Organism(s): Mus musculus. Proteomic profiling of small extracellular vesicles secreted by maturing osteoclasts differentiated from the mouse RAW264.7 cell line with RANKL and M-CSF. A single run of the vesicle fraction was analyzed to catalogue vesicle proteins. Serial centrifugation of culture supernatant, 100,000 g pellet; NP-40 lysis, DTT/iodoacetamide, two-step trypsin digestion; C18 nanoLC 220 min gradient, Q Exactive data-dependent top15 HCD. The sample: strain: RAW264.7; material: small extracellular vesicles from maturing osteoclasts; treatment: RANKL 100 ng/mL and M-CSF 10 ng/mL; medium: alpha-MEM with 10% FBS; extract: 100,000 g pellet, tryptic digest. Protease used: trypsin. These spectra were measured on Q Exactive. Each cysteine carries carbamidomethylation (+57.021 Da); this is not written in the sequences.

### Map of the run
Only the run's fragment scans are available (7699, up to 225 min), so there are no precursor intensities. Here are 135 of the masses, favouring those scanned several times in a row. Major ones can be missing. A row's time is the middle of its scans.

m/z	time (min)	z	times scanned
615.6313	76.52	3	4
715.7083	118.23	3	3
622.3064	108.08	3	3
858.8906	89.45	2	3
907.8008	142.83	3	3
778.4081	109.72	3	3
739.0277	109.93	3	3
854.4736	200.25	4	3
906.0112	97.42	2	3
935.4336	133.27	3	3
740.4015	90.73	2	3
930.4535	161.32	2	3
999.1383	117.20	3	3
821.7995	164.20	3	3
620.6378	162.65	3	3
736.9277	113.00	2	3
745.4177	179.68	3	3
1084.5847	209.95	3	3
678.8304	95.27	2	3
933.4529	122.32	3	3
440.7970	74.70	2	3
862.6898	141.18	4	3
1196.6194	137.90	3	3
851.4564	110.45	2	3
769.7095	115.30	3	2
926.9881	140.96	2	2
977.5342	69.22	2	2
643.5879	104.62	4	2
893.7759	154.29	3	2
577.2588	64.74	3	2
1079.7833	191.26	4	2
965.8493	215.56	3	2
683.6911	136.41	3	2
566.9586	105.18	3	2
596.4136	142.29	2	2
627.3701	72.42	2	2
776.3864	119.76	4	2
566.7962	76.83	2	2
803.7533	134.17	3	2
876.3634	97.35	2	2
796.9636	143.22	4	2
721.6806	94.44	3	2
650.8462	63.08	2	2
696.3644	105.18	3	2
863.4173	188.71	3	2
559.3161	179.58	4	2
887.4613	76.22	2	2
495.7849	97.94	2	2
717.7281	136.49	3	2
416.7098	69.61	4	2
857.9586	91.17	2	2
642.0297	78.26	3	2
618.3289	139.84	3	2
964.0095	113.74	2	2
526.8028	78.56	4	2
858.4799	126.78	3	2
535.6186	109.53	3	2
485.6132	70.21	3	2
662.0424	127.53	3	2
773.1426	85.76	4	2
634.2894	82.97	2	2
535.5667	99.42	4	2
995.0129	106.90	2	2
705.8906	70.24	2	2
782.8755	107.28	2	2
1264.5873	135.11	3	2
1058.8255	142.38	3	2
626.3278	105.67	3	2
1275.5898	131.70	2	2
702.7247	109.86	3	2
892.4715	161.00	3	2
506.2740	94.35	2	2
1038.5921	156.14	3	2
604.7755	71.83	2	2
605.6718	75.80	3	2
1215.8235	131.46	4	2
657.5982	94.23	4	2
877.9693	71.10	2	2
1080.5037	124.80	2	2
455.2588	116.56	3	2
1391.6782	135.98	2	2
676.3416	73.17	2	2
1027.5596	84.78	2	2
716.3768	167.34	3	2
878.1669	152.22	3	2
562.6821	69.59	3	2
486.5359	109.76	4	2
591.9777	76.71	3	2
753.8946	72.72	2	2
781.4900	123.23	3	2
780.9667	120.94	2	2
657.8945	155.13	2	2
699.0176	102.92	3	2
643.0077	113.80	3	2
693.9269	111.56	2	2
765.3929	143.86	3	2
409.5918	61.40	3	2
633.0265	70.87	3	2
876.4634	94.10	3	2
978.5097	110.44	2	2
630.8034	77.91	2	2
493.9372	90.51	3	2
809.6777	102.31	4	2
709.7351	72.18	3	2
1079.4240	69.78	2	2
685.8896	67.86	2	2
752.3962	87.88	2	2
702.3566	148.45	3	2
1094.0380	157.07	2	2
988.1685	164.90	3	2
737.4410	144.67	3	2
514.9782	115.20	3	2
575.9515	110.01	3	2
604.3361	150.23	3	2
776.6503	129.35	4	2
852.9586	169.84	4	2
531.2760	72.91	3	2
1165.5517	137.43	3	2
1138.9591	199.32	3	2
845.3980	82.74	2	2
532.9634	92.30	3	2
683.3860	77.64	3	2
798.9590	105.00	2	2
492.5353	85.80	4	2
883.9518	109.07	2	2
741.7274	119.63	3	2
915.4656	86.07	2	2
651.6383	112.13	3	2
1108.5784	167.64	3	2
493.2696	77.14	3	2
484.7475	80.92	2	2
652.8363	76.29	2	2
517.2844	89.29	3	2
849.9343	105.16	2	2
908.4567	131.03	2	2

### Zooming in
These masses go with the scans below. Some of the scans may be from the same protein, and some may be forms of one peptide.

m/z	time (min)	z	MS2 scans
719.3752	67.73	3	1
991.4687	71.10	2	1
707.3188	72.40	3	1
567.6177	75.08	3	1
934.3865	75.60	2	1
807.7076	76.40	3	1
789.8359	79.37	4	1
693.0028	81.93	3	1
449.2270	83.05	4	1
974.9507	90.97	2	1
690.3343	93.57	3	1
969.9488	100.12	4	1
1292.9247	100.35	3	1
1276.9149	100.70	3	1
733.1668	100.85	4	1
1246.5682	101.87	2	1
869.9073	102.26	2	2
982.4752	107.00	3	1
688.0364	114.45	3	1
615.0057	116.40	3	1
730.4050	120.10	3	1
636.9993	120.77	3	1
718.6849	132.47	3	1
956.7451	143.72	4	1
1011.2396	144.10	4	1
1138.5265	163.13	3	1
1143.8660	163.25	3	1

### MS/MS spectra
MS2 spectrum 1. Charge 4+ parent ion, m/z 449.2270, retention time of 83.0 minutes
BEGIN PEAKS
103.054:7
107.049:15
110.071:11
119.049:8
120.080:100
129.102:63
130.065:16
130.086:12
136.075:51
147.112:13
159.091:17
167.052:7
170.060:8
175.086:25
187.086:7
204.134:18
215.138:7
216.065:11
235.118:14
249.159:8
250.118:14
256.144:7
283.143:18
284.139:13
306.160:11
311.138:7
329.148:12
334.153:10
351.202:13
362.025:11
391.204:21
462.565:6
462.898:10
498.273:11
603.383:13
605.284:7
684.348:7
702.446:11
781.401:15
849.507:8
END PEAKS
Proposed peptides: {"NYIEMKPHPWFFGK": "almost certain, 99%"}
Annotated peaks: 120.080 (imm. F) | 129.102 (y1-18) | 136.075 (imm. Y) | 204.134 (y2) | 159.091 (imm. W) | 781.401 (y6) | 235.118 (int. PH) | 250.118 (a2) | 147.112 (y1) | 284.139 (int. PW) | 351.202 (y3) | 130.086 (y1-17) | 306.160 (int. WF-28) | 498.273 (y4) | 110.071 (imm. H) | 334.153 (int. WF) | 256.144 (int. PW-28) | 684.348 (y5)

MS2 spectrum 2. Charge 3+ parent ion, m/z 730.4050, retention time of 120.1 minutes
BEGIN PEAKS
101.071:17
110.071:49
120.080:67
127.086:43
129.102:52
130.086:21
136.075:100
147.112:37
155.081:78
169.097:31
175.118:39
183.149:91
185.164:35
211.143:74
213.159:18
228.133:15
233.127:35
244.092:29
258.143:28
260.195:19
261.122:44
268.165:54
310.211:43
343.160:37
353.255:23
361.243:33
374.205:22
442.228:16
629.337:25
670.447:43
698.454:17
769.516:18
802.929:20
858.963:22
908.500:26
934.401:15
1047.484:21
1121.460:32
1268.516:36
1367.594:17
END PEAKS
Proposed peptides: {"YPIVLGYDSQHFVPLVTLK": "highly likely, 90%"}
Annotated peaks: 136.075 (imm. Y) | 120.080 (imm. F) | 129.102 (y1-18) | 110.071 (imm. H) | 261.122 (b2) | 670.447 (y6) | 310.211 (int. PIV) | 147.112 (y1) | 233.127 (a2) | 361.243 (y3) | 908.500 (y16^2+) | 374.205 (b3) | 858.963 (y15^2+) | 130.086 (y1-17) | 260.195 (y2) | 769.516 (y7) | 101.071 (imm. Q)

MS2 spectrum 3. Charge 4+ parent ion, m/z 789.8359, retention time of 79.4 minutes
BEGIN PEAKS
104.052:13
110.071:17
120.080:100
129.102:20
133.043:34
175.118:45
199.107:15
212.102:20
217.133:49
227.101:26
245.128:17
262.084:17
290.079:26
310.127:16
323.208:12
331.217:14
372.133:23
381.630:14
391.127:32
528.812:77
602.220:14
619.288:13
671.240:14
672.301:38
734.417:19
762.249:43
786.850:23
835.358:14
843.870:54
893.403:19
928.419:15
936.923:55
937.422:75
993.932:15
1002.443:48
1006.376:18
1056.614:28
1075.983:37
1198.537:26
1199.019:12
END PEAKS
Proposed peptides: {"CETPNCPFFMSVNTQPLCHECSERR": "almost certain, 99%"}
Annotated peaks: 120.080 (imm. F) | 937.422 (y15^2+ isotope) | 936.923 (y15^2+) | 843.870 (y13^2+) | 217.133 (int. PF-28) | 1002.443 (y16^2+) | 175.118 (y1) | 762.249 (b6) | 672.301 (y10^2+) | 1075.983 (y17^2+) | 133.043 (a1) | 391.127 (b3) | 290.079 (b2) | 786.850 (y12^2+) | 372.133 (int. PNC) | 212.102 (int. PN) | 893.403 (y14^2+) | 1006.376 (b8) | 245.128 (int. PF) | 262.084 (a2) | 110.071 (imm. H) | 199.107 (int. TP) | 993.932 (y16-17^2+) | 331.217 (y2) | 835.358 (y13-17^2+) | 602.220 (b5) | 104.052 (imm. M)

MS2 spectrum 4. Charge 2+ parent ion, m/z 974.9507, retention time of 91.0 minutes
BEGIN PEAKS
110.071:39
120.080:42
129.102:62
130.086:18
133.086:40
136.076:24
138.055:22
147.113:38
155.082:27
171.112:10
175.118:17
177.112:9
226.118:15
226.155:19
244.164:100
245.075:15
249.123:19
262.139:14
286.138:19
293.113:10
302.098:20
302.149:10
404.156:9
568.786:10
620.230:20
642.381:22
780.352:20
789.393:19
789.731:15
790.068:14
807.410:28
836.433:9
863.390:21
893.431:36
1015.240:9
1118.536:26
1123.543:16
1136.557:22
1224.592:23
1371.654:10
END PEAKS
Proposed peptides: {"IGDEYFTFITDCKDPK": "almost certain, 99%"}
Annotated peaks: 244.164 (y2) | 129.102 (y1-18) | 120.080 (imm. F) | 147.113 (y1) | 136.076 (imm. Y) | 1224.592 (y10) | 863.390 (y7) | 302.098 (int. GDE) | 226.155 (y2-18) | 286.138 (b3) | 130.086 (y1-17) | 1123.543 (y9) | 171.112 (b2) | 1371.654 (y11) | 404.156 (int. DCK)

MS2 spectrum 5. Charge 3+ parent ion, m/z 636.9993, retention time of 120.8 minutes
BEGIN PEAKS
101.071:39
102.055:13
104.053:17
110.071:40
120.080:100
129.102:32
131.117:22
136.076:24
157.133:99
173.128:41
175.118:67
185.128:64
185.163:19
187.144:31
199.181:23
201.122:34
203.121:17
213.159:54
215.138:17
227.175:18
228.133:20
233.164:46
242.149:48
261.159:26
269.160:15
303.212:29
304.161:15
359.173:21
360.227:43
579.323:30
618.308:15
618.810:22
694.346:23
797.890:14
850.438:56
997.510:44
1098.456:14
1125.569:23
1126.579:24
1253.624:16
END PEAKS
Proposed peptides: {"ALLQMVQQFGVDFEKR": "highly likely, 90%"}
Annotated peaks: 120.080 (imm. F) | 157.133 (a2) | 175.118 (y1) | 185.128 (b2) | 850.438 (y7) | 242.149 (int. LQ) | 997.510 (y8) | 101.071 (imm. Q) | 579.323 (y4) | 303.212 (y2) | 1126.579 (y9 isotope) | 199.181 (int. LL-28) | 694.346 (y5) | 1125.569 (y9) | 618.810 (y10-17^2+) | 359.173 (int. QMV) | 228.133 (int. VQ) | 227.175 (int. LL) | 104.053 (imm. M) | 1253.624 (y10) | 618.308 (y10-18^2+) | 797.890 (y13-17^2+) | 102.055 (imm. E)

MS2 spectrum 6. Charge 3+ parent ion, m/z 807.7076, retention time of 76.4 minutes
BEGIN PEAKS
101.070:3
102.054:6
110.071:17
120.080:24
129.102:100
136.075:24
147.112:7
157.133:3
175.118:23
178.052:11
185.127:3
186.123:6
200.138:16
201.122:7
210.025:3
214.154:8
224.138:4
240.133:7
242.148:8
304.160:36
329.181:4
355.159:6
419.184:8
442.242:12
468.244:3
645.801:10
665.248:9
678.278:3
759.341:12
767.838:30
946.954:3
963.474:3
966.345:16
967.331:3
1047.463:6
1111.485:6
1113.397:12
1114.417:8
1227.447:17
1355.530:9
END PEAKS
Proposed peptides: {"AKEFTNVYIKNFGEDMDDER": "almost certain, 99%"}
Annotated peaks: 304.160 (y2) | 120.080 (imm. F) | 136.075 (imm. Y) | 175.118 (y1) | 1227.447 (y10) | 200.138 (b2) | 966.345 (y8) | 1113.397 (y9) | 1355.530 (y11) | 665.248 (y5) | 419.184 (y3) | 1111.485 (y18^2+) | 102.054 (imm. E) | 329.181 (b3) | 678.278 (y11^2+)

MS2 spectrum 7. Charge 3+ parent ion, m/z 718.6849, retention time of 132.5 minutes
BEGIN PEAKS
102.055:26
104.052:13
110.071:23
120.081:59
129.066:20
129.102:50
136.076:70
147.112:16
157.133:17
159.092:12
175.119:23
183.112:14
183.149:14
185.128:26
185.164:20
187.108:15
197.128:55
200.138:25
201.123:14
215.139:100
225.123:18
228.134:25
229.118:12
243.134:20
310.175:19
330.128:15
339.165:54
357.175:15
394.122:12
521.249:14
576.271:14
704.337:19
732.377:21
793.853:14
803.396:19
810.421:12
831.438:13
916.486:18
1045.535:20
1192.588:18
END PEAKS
Proposed peptides: {"EINLVDDYFELVQHEYK": "almost certain, 99%"}
Annotated peaks: 215.139 (a2) | 136.076 (imm. Y) | 120.081 (imm. F) | 339.165 (b3-18) | 129.102 (y1-18) | 102.055 (a1) | 200.138 (int. IN-28) | 228.134 (int. IN) | 110.071 (imm. H) | 1045.535 (y8) | 243.134 (b2) | 803.396 (y6) | 310.175 (y2) | 704.337 (y5) | 225.123 (b2-18) | 1192.588 (y9) | 916.486 (y7) | 147.112 (y1) | 357.175 (b3) | 330.128 (int. VDD) | 576.271 (y4) | 394.122 (int. DDY)

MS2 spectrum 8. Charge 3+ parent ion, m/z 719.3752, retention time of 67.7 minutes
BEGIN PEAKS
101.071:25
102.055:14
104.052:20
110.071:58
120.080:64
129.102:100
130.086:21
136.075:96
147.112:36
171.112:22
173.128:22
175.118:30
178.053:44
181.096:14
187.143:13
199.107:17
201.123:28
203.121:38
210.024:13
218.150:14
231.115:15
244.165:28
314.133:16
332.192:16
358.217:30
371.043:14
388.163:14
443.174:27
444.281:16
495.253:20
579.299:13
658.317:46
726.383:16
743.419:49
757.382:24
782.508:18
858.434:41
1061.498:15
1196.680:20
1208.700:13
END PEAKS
Proposed peptides: {"KKCNLVPTDEITVYYNAK": "almost certain, 99%"}
Annotated peaks: 129.102 (b2^2+) | 136.075 (imm. Y) | 743.419 (b6) | 658.317 (y5) | 858.434 (y7) | 147.112 (y1) | 201.123 (y2-17) | 443.174 (int. PTDE) | 757.382 (y6) | 171.112 (int. PT-28) | 130.086 (y1-17) | 495.253 (y4) | 199.107 (int. PT) | 314.133 (int. PTD) | 332.192 (y3) | 218.150 (y2) | 181.096 (int. PT-18) | 102.055 (imm. E) | 388.163 (int. CNL)

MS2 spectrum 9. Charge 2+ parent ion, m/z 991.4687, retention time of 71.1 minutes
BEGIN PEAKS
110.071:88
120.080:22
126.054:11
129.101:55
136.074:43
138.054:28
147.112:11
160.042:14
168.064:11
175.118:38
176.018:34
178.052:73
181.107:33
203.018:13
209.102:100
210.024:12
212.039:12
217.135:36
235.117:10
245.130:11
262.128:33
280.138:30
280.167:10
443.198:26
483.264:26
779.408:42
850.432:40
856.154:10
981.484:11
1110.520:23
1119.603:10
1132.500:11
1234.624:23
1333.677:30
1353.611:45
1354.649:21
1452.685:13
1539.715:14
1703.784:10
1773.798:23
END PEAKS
Proposed peptides: {"HAAYSVGWEMAPAGAPGPGR": "almost certain, 99%"}
Annotated peaks: 209.102 (b2) | 110.071 (imm. H) | 1353.611 (y14) | 136.074 (imm. Y) | 779.408 (y9) | 850.432 (y10) | 175.118 (y1) | 262.128 (b3-18) | 181.107 (a2) | 280.138 (b3) | 443.198 (b4) | 483.264 (y5) | 1110.520 (y12) | 1773.798 (y18) | 1539.715 (y16) | 1452.685 (y15) | 981.484 (y11) | 1132.500 (b10)

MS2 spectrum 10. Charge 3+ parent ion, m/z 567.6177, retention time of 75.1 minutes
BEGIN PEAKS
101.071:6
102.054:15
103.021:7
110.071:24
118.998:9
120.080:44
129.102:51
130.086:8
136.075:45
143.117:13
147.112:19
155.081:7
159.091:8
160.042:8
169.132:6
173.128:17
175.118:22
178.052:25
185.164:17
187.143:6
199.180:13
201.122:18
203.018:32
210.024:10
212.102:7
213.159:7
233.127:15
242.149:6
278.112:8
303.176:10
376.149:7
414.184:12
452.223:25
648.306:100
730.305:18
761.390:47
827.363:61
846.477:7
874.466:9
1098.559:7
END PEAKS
Proposed peptides: {"NRYVDILPYDYNR": "almost certain, 98%"}
Annotated peaks: 648.306 (b5) | 827.363 (y6) | 761.390 (b6) | 136.075 (imm. Y) | 452.223 (y3) | 175.118 (y1) | 730.305 (y5) | 414.184 (y6^2+) | 874.466 (b7) | 278.112 (int. YN) | 846.477 (a7) | 376.149 (int. PYD)

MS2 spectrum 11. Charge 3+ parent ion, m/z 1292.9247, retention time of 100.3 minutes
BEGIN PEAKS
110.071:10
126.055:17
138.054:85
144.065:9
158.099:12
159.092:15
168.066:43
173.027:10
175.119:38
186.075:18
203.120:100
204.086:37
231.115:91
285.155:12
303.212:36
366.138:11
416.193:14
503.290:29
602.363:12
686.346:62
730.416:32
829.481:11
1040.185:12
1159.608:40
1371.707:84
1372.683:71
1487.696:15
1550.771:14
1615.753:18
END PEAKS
Proposed peptides: {"MVVGGAQAGDSGTYHCTAAEWIQDPDGSWVQVAEKR": "highly likely, 90%"}
Annotated peaks: 203.120 (a2) | 231.115 (b2) | 1371.707 (y12) | 686.346 (y12^2+) | 1159.608 (y10) | 175.119 (y1) | 303.212 (y2) | 730.416 (y6) | 503.290 (y4) | 159.092 (imm. W) | 1487.696 (y26-17^2+) | 602.363 (y5) | 285.155 (int. VGGA) | 829.481 (y7) | 110.071 (imm. H)

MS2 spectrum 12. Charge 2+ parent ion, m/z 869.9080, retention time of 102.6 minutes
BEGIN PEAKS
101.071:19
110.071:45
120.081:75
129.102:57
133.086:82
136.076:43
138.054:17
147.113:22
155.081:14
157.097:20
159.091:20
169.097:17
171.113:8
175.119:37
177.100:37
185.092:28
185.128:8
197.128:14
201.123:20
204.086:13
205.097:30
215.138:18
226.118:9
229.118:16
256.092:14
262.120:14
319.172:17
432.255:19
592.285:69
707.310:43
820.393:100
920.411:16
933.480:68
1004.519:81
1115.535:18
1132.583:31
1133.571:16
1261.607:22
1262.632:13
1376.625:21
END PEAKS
Proposed peptides: {"GFGTDEQAIIDCLGSR": "almost certain, 99%"}
Annotated peaks: 820.393 (y7) | 1004.519 (y9) | 120.081 (imm. F) | 592.285 (y5) | 933.480 (y8) | 707.310 (y6) | 177.100 (a2) | 175.119 (y1) | 1132.583 (y10) | 205.097 (b2) | 1261.607 (y11) | 1376.625 (y12) | 201.123 (int. ID-28) | 432.255 (y4) | 101.071 (imm. Q) | 1115.535 (y10-17) | 319.172 (y3) | 229.118 (int. ID) | 262.120 (b3) | 185.128 (int. AI) | 171.113 (int. LG)

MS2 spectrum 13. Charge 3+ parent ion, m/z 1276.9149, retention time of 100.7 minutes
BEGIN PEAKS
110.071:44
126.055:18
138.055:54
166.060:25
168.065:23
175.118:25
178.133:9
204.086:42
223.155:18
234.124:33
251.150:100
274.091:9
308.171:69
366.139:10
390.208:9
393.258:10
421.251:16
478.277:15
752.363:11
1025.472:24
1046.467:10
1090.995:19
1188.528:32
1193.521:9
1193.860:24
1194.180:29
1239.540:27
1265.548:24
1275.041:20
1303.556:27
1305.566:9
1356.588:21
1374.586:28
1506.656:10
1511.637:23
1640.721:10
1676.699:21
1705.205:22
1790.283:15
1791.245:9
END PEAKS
Proposed peptides: {"LHGLGPEDEGIYHCAPSAWVQHADYSWYQAGSAR": "highly likely, 90%"}
Annotated peaks: 251.150 (b2) | 308.171 (b3) | 110.071 (imm. H) | 1188.528 (y10) | 1374.586 (y12) | 1303.556 (y11) | 175.118 (y1) | 1265.548 (y22-18^2+) | 1025.472 (y9) | 1193.860 (y32^3+ isotope) | 1511.637 (y13) | 1356.588 (y12-18) | 223.155 (a2) | 421.251 (b4) | 478.277 (b5) | 752.363 (y7) | 393.258 (a4) | 1193.521 (y32^3+) | 390.208 (y4)

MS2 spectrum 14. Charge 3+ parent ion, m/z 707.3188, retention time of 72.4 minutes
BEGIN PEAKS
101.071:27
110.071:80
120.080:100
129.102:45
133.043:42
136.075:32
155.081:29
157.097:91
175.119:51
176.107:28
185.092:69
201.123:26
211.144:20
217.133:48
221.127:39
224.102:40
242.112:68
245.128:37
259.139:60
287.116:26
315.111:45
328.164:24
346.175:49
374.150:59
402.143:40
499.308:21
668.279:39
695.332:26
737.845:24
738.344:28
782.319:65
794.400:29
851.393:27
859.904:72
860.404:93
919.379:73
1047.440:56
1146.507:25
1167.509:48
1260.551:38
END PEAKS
Proposed peptides: {"SPGCPFTLNVQHNGFCER": "almost certain, 99%"}
Annotated peaks: 120.080 (imm. F) | 860.404 (y14^2+ isotope) | 157.097 (a2) | 110.071 (imm. H) | 919.379 (y7) | 859.904 (y14^2+) | 185.092 (b2) | 242.112 (b3) | 782.319 (y6) | 374.150 (a4) | 1047.440 (y8) | 175.119 (y1) | 346.175 (int. PFT) | 217.133 (int. PF-28) | 315.111 (int. PGC) | 133.043 (imm. C(cam)) | 224.102 (b3-18) | 402.143 (b4) | 668.279 (y5) | 1260.551 (y10) | 245.128 (int. PF) | 155.081 (int. PG) | 738.344 (y12^2+ isotope) | 101.071 (imm. Q) | 851.393 (y14-17^2+) | 1146.507 (y9) | 328.164 (int. PFT-18) | 737.845 (y12^2+)

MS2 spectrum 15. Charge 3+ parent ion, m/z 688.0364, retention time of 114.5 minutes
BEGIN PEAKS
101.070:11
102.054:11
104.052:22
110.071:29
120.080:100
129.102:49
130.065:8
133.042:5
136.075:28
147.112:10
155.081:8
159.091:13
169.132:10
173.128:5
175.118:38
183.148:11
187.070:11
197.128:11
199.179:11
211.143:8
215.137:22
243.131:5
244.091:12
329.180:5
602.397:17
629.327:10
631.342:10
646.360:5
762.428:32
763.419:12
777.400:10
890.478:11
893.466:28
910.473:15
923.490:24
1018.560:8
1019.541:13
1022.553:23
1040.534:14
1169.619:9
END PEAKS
Proposed peptides: {"ELNARPLEVFMCSVLKR": "highly likely, 90%"}
Annotated peaks: 120.080 (imm. F) | 175.118 (y1) | 762.428 (y6) | 893.466 (y7) | 923.490 (b8) | 1022.553 (b9) | 215.137 (a2) | 104.052 (imm. M) | 602.397 (y5) | 910.473 (y15^2+) | 1040.534 (y8) | 183.148 (int. PL-28) | 102.054 (a1) | 1169.619 (b10) | 211.143 (int. PL) | 133.042 (imm. C(cam)) | 329.180 (a3) | 243.131 (b2)

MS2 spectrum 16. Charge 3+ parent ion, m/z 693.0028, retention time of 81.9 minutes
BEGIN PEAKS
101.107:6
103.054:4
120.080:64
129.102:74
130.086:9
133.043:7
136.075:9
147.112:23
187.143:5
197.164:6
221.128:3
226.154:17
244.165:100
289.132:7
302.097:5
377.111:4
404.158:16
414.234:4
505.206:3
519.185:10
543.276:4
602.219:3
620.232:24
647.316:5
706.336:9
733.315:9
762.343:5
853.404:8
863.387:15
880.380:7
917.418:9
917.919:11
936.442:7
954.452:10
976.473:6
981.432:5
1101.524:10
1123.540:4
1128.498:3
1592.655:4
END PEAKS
Compared with scan 4, the neutral mass is about 128.10 Da heavier. The peaks in common include scan 4's y1, y2, y7 and y9. Moved by the same mass: that scan's b3 to 414.234 (b4 here).
Proposed peptides: {"KIGDEYFTFITDCKDPK": "almost certain, 99%"}
Annotated peaks: 244.165 (y2) | 129.102 (y1-18) | 120.080 (imm. F) | 147.112 (y1) | 226.154 (y2-18) | 404.158 (int. DCK) | 863.387 (y7) | 917.919 (b15^2+ isotope) | 519.185 (int. DCKD) | 1101.524 (b9) | 954.452 (b8) | 706.336 (b6) | 136.075 (imm. Y) | 917.418 (b15^2+) | 130.086 (y1-17) | 853.404 (b7) | 289.132 (int. CK) | 133.043 (imm. C(cam)) | 936.442 (b8-18) | 101.107 (a1) | 976.473 (y8) | 302.097 (int. GDE) | 647.316 (y5) | 762.343 (y6) | 414.234 (b4) | 377.111 (int. TDC) | 543.276 (b5) | 1123.540 (y9) | 505.206 (int. TDCK)

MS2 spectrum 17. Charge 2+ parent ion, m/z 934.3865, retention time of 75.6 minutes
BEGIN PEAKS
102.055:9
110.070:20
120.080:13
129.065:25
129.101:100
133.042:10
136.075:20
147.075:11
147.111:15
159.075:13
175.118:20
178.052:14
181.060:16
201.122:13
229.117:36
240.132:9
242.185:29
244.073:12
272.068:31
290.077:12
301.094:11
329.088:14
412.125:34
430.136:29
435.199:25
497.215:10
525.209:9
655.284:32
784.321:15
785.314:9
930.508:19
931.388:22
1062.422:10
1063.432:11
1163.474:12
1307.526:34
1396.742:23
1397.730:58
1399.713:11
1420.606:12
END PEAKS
Proposed peptides: {"ECGTLGSTMFEGYCQK": "almost certain, 99%"}
Annotated peaks: 129.101 (y1-18) | 1307.526 (y11) | 655.284 (y5) | 272.068 (b2-18) | 430.136 (b4-18) | 435.199 (y3) | 931.388 (y7) | 136.075 (imm. Y) | 147.111 (y1) | 784.321 (y6) | 329.088 (b3-18) | 120.080 (imm. F) | 290.077 (b2) | 1420.606 (y12) | 1163.474 (y9) | 1063.432 (y8 isotope) | 133.042 (imm. C(cam)) | 1062.422 (y8) | 102.055 (a1)

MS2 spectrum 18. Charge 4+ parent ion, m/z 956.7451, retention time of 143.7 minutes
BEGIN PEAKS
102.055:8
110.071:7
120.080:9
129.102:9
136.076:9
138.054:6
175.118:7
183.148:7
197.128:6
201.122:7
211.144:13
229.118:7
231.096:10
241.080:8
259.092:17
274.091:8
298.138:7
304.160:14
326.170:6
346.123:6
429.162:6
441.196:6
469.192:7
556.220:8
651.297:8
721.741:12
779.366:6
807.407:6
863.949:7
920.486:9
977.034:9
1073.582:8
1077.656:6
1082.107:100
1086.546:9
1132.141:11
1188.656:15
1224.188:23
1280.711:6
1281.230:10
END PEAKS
Proposed peptides: {"EELDSLMTDETIANVPILILGNKIDRPEAISEER": "highly likely, 90%"}
Annotated peaks: 1082.107 (y19^2+) | 1224.188 (y22^2+) | 259.092 (b2) | 1188.656 (y21^2+) | 304.160 (y2) | 211.144 (int. PI) | 721.741 (y19^3+) | 231.096 (a2) | 977.034 (y17^2+) | 920.486 (y16^2+) | 1086.546 (y9) | 102.055 (a1) | 1073.582 (y19-17^2+) | 556.220 (b5-18) | 241.080 (b2-18) | 469.192 (b4-18) | 175.118 (y1) | 229.118 (int. LD) | 298.138 (int. PEA) | 183.148 (int. PI-28) | 201.122 (int. SL) | 863.949 (y15^2+) | 1280.711 (y23^2+) | 346.123 (int. TDE) | 807.407 (y14^2+) | 197.128 (int. VP)

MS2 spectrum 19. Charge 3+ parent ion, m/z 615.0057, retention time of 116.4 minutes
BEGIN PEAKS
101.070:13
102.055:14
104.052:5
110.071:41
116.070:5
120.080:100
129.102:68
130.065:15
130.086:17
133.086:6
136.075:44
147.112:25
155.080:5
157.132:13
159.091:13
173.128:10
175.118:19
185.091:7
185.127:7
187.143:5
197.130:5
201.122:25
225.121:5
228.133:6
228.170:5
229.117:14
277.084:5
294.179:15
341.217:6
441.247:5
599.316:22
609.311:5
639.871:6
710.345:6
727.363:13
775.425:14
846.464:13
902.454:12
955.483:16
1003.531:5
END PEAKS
Proposed peptides: {"VKALYEALDLQSAFFK": "almost certain, 99%"}
Annotated peaks: 120.080 (imm. F) | 129.102 (y1-18) | 136.075 (imm. Y) | 201.122 (int. LD-28) | 147.112 (y1) | 599.316 (y5) | 130.086 (y1-17) | 955.483 (y8) | 294.179 (y2) | 775.425 (b7) | 229.117 (int. LD) | 102.055 (imm. E) | 157.132 (int. AL-28) | 101.070 (imm. Q) | 727.363 (y6) | 185.127 (int. AL) | 710.345 (y6-17) | 228.170 (b2) | 1003.531 (b9) | 441.247 (y3)

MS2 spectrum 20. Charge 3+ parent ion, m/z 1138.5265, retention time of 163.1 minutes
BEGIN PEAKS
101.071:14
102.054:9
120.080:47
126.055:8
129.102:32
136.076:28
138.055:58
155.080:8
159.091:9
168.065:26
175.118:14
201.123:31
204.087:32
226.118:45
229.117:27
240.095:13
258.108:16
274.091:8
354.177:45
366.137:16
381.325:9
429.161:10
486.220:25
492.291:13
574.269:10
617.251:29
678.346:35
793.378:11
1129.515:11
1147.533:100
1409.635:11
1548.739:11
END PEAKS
Proposed peptides: {"DIEQMPQQPTYVQALFDFDPQEDGELGFR": "highly likely, 90%"}
Annotated peaks: 1147.533 (y10) | 120.080 (imm. F) | 354.177 (int. PQQ) | 226.118 (int. PQ) | 678.346 (y6) | 201.123 (a2) | 617.251 (b5) | 136.076 (imm. Y) | 229.117 (b2) | 486.220 (b4) | 258.108 (int. EQ) | 101.071 (imm. Q) | 175.118 (y1) | 240.095 (int. EQ-18) | 492.291 (y4) | 1129.515 (y10-18) | 1409.635 (y12) | 793.378 (y7) | 574.269 (y10^2+) | 102.054 (imm. E)

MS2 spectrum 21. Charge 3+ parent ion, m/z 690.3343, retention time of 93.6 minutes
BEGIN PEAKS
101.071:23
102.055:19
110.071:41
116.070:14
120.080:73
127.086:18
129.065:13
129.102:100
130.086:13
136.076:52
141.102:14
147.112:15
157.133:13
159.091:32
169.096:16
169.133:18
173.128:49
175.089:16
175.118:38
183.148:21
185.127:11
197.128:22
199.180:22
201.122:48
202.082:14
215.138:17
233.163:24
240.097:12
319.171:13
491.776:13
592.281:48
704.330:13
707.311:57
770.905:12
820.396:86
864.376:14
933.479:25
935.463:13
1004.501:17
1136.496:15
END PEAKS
Against scan 12, this peptide measures about 330.18 Da heavier. The peaks in common include scan 12's y1, y3, y6, y7 and y8.
Proposed peptides: {"AMKGFGTDEQAIIDCLGSR": "highly likely, 90%"}
Annotated peaks: 820.396 (y7) | 120.080 (imm. F) | 707.311 (y6) | 175.118 (y1) | 933.479 (y8) | 101.071 (imm. Q) | 102.055 (imm. E) | 175.089 (a2) | 1136.496 (b11) | 319.171 (y3)

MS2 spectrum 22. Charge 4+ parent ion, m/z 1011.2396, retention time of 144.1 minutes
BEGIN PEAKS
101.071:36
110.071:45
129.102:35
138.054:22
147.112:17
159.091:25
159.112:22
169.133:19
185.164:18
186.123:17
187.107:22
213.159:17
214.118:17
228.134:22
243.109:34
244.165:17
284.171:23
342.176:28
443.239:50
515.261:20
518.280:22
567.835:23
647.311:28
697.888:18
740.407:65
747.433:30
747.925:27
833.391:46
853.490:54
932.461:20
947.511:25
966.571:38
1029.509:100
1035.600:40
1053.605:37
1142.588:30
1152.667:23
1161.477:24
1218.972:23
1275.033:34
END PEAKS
Proposed peptides: {"KGAWPSILLSVQNVIDCGNAGSCEGGNDLPVWEYAHK": "highly likely, 90%"}
Annotated peaks: 1029.509 (y8) | 740.407 (b7) | 853.490 (b8) | 443.239 (b4) | 833.391 (y6) | 110.071 (imm. H) | 1035.600 (b10-18) | 966.571 (b9) | 1053.605 (b10) | 101.071 (imm. Q) | 129.102 (y1-18) | 243.109 (int. QN) | 1275.033 (y23^2+) | 747.433 (b14^2+) | 1142.588 (y9) | 342.176 (int. VQN) | 647.311 (y5) | 159.091 (imm. W) | 567.835 (b11-18^2+) | 284.171 (y2) | 1152.667 (b11) | 228.134 (int. VQ) | 187.107 (int. SV) | 159.112 (int. SV-28) | 932.461 (y7) | 515.261 (y8^2+) | 697.888 (b13^2+) | 185.164 (int. VI-28) | 186.123 (b2) | 213.159 (int. VI) | 214.118 (int. NV) | 147.112 (y1)

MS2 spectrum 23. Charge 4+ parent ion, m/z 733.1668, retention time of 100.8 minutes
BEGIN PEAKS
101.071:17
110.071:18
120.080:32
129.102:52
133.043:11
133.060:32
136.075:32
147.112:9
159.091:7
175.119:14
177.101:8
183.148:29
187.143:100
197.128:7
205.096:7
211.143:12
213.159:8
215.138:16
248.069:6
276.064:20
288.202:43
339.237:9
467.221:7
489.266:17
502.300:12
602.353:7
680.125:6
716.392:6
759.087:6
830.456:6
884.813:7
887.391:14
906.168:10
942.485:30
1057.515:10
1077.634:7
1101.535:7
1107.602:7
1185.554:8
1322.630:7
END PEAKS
Proposed peptides: {"TIPIKYPLKEIVVIHQDPEALEDIR": "highly likely, 90%"}
Annotated peaks: 187.143 (a2) | 288.202 (y2) | 136.075 (imm. Y) | 942.485 (y8) | 183.148 (int. IP-28) | 110.071 (imm. H) | 101.071 (imm. Q) | 215.138 (b2) | 175.119 (y1) | 211.143 (int. IP) | 502.300 (int. PIKY) | 1057.515 (y9) | 339.237 (int. PIK) | 213.159 (int. IV) | 1322.630 (y11) | 197.128 (b2-18) | 1107.602 (y19^2+) | 716.392 (y6)

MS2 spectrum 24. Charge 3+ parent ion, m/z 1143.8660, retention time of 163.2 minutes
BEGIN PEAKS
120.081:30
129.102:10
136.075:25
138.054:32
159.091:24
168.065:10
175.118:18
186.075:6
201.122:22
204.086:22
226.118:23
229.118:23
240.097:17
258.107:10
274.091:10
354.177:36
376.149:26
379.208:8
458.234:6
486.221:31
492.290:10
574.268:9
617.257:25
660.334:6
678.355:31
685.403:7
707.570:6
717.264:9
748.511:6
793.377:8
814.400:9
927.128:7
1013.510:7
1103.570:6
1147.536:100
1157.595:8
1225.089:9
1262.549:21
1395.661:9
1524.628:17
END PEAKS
Proposed peptides: {"DIEQM[Oxidation]PQQPTYVQALFDFDPQEDGELGFR": "about even, 40%", "DIEQMP[Oxidation]QQPTYVQALFDFDPQEDGELGFR": "less likely, 25%", "DIEQMPQQP[Oxidation]TYVQALFDFDPQEDGELGFR": "less likely, 25%"}
Annotated peaks for the first candidate: 1147.536 (y10) | 354.177 (int. PQQ) | 486.221 (b4) | 678.355 (y6) | 120.081 (imm. F) | 136.075 (imm. Y) | 226.118 (int. PQ) | 229.118 (b2) | 201.122 (a2) | 1262.549 (y11) | 175.118 (y1) | 240.097 (int. EQ-18) | 258.107 (int. EQ) | 492.290 (y4) | 574.268 (y10^2+) | 793.377 (y7) | 379.208 (y3) | 660.334 (y6-18)

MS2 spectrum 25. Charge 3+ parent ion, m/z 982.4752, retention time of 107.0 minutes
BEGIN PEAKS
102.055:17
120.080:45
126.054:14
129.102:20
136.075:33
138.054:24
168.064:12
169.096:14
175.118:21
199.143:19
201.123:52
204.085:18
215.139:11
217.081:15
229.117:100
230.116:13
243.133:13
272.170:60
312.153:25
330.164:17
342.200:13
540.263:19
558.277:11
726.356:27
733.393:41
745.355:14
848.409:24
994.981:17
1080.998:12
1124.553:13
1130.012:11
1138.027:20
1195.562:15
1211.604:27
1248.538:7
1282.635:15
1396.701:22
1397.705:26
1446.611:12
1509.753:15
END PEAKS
Proposed peptides: {"VELSEINGDAGSTYINASYIDGFKEPR": "almost certain, 99%"}
Annotated peaks: 229.117 (b2) | 272.170 (y2) | 201.123 (a2) | 120.080 (imm. F) | 733.393 (y6) | 136.075 (imm. Y) | 1211.604 (y10) | 1397.705 (y12 isotope) | 312.153 (int. ELS-18) | 848.409 (y7) | 1396.701 (y12) | 175.118 (y1) | 1138.027 (y21^2+) | 540.263 (b5-18) | 102.055 (imm. E) | 330.164 (int. ELS) | 994.981 (y18^2+) | 1509.753 (y13) | 1282.635 (y11) | 217.081 (int. SE) | 243.133 (int. EL) | 1124.553 (y9) | 342.200 (b3) | 1080.998 (y20^2+) | 215.139 (int. EL-28) | 558.277 (b5)

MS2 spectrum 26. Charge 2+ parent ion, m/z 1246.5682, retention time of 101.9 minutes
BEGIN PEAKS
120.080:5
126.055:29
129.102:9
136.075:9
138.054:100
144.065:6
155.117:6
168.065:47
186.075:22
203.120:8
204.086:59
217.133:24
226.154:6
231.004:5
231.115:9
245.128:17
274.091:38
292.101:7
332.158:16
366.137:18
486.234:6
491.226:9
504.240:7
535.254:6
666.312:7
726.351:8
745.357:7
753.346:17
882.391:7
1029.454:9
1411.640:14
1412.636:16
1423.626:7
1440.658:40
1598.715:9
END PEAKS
Proposed peptides: {"VMPFSTACGTPLSNFESNQNYK": "highly likely, 90%"}
Annotated peaks: 1440.658 (y12) | 753.346 (y6) | 332.158 (int. PFS) | 1029.454 (y8) | 129.102 (y1-18) | 136.075 (imm. Y) | 1598.715 (y14) | 231.115 (b2) | 203.120 (a2) | 504.240 (int. PFSTA) | 882.391 (y7) | 666.312 (y5) | 1423.626 (y12-17) | 535.254 (y4-17) | 120.080 (imm. F)

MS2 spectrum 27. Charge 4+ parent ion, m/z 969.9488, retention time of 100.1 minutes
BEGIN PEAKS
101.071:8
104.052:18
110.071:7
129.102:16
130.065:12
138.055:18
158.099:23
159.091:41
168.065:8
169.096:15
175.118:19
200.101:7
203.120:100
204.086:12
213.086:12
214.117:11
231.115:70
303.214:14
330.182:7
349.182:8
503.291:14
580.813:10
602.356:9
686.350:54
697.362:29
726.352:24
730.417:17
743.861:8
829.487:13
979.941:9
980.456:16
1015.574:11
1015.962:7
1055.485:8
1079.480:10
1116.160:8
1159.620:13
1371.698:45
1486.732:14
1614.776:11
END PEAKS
Same neutral mass as scan 11, in a different charge state and at about the same time. Shared peaks include that scan's y2, y4, y5, y6, y7, y10, y12 and y12^2+.
Proposed peptides: {"MVVGGAQAGDSGTYHCTAAEWIQDPDGSWVQVAEKR": "highly likely, 90%"}
Annotated peaks: 203.120 (a2) | 231.115 (b2) | 686.350 (y12^2+) | 1371.698 (y12) | 159.091 (imm. W) | 175.118 (y1) | 104.052 (imm. M) | 730.417 (y6) | 503.291 (y4) | 1486.732 (y13) | 303.214 (y2) | 1159.620 (y10) | 829.487 (y7) | 213.086 (int. DP) | 1614.776 (y14) | 1015.574 (y8) | 214.117 (int. VGG) | 602.356 (y5) | 743.861 (y13^2+) | 101.071 (imm. Q) | 330.182 (b3) | 200.101 (int. AQ) | 110.071 (imm. H)

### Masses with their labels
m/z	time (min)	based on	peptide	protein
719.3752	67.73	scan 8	KKCNLVPTDEITVYYNAK	Iars1
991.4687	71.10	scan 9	HAAYSVGWEMAPAGAPGPGR	Igsf8
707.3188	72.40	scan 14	SPGCPFTLNVQHNGFCER	Tnfaip3
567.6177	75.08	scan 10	NRYVDILPYDYNR	Ptprc
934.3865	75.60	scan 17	ECGTLGSTMFEGYCQK	Tnfaip3
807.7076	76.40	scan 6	AKEFTNVYIKNFGEDMDDER	Pabpc1
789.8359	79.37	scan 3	CETPNCPFFMSVNTQPLCHECSERR	Tnfaip3
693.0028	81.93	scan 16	KIGDEYFTFITDCKDPK	Cct3
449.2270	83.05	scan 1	NYIEMKPHPWFFGK	Grb2
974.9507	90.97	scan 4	IGDEYFTFITDCKDPK	Cct3
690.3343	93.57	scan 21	AMKGFGTDEQAIIDCLGSR	Anxa11
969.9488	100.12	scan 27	MVVGGAQAGDSGTYHCTAAEWIQDPDGSWVQVAEKR	Igsf8
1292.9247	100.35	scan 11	MVVGGAQAGDSGTYHCTAAEWIQDPDGSWVQVAEKR	Igsf8
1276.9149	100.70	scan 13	LHGLGPEDEGIYHCAPSAWVQHADYSWYQAGSAR	Igsf8
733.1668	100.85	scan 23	TIPIKYPLKEIVVIHQDPEALEDIR	Iars1
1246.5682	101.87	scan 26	VMPFSTACGTPLSNFESNQNYK	Iars1
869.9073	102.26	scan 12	GFGTDEQAIIDCLGSR	Anxa11
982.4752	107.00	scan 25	VELSEINGDAGSTYINASYIDGFKEPR	Ptprc
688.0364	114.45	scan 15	ELNARPLEVFMCSVLKR	Sar1b
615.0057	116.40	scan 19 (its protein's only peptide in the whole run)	VKALYEALDLQSAFFK	Fdps (rests on one peptide)
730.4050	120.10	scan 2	YPIVLGYDSQHFVPLVTLK	Tnfaip3
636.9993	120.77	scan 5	ALLQMVQQFGVDFEKR	Dnm2
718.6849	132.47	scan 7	EINLVDDYFELVQHEYK	Tnfaip3
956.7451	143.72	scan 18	EELDSLMTDETIANVPILILGNKIDRPEAISEER	Sar1b
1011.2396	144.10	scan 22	KGAWPSILLSVQNVIDCGNAGSCEGGNDLPVWEYAHK	Ctsz
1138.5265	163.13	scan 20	DIEQMPQQPTYVQALFDFDPQEDGELGFR	Grb2
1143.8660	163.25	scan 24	DIEQM[Oxidation]PQQPTYVQALFDFDPQEDGELGFR (site uncertain)	Grb2

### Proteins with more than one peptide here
- Scans 1, 20 and 24: 2 peptides of Growth factor receptor-bound protein 2 (Grb2, Q60631). These scans cover residues 51-64 and 150-178 of its 217 residues.
- Scans 2, 3, 7, 14 and 17: 5 peptides of Tumor necrosis factor alpha-induced protein 3 (Tnfaip3, Q60769). These scans cover residues 246-264, 338-354, 387-411, 472-489 and 646-661 of its 775 residues.
- Scans 4 and 16: 2 peptides of T-complex protein 1 subunit gamma (Cct3, P80318). These scans cover residues 354-370 of its 545 residues.
- Scans 8, 23 and 26: 3 peptides of Isoleucine--tRNA ligase, cytoplasmic (Iars1, Q8BU30). These scans cover residues 178-199, 840-864 and 999-1016 of its 1262 residues.
- Scans 9, 11, 13 and 27: 3 peptides of Immunoglobulin superfamily member 8 (Igsf8, Q8R366). These scans cover residues 253-288, 336-355 and 529-562 of its 611 residues.
- Scans 10 and 25: 2 peptides of Receptor-type tyrosine-protein phosphatase C (Ptprc, P06800). These scans cover residues 670-709 of its 1293 residues.
- Scans 12 and 21: 2 peptides of Annexin A11 (Anxa11, P97384). These scans cover residues 210-228 of its 503 residues.
- Scans 15 and 18: 2 peptides of Small COPII coat GTPase SAR1B (Sar1b, Q9CQC9). These scans cover residues 113-146 and 167-183 of its 198 residues.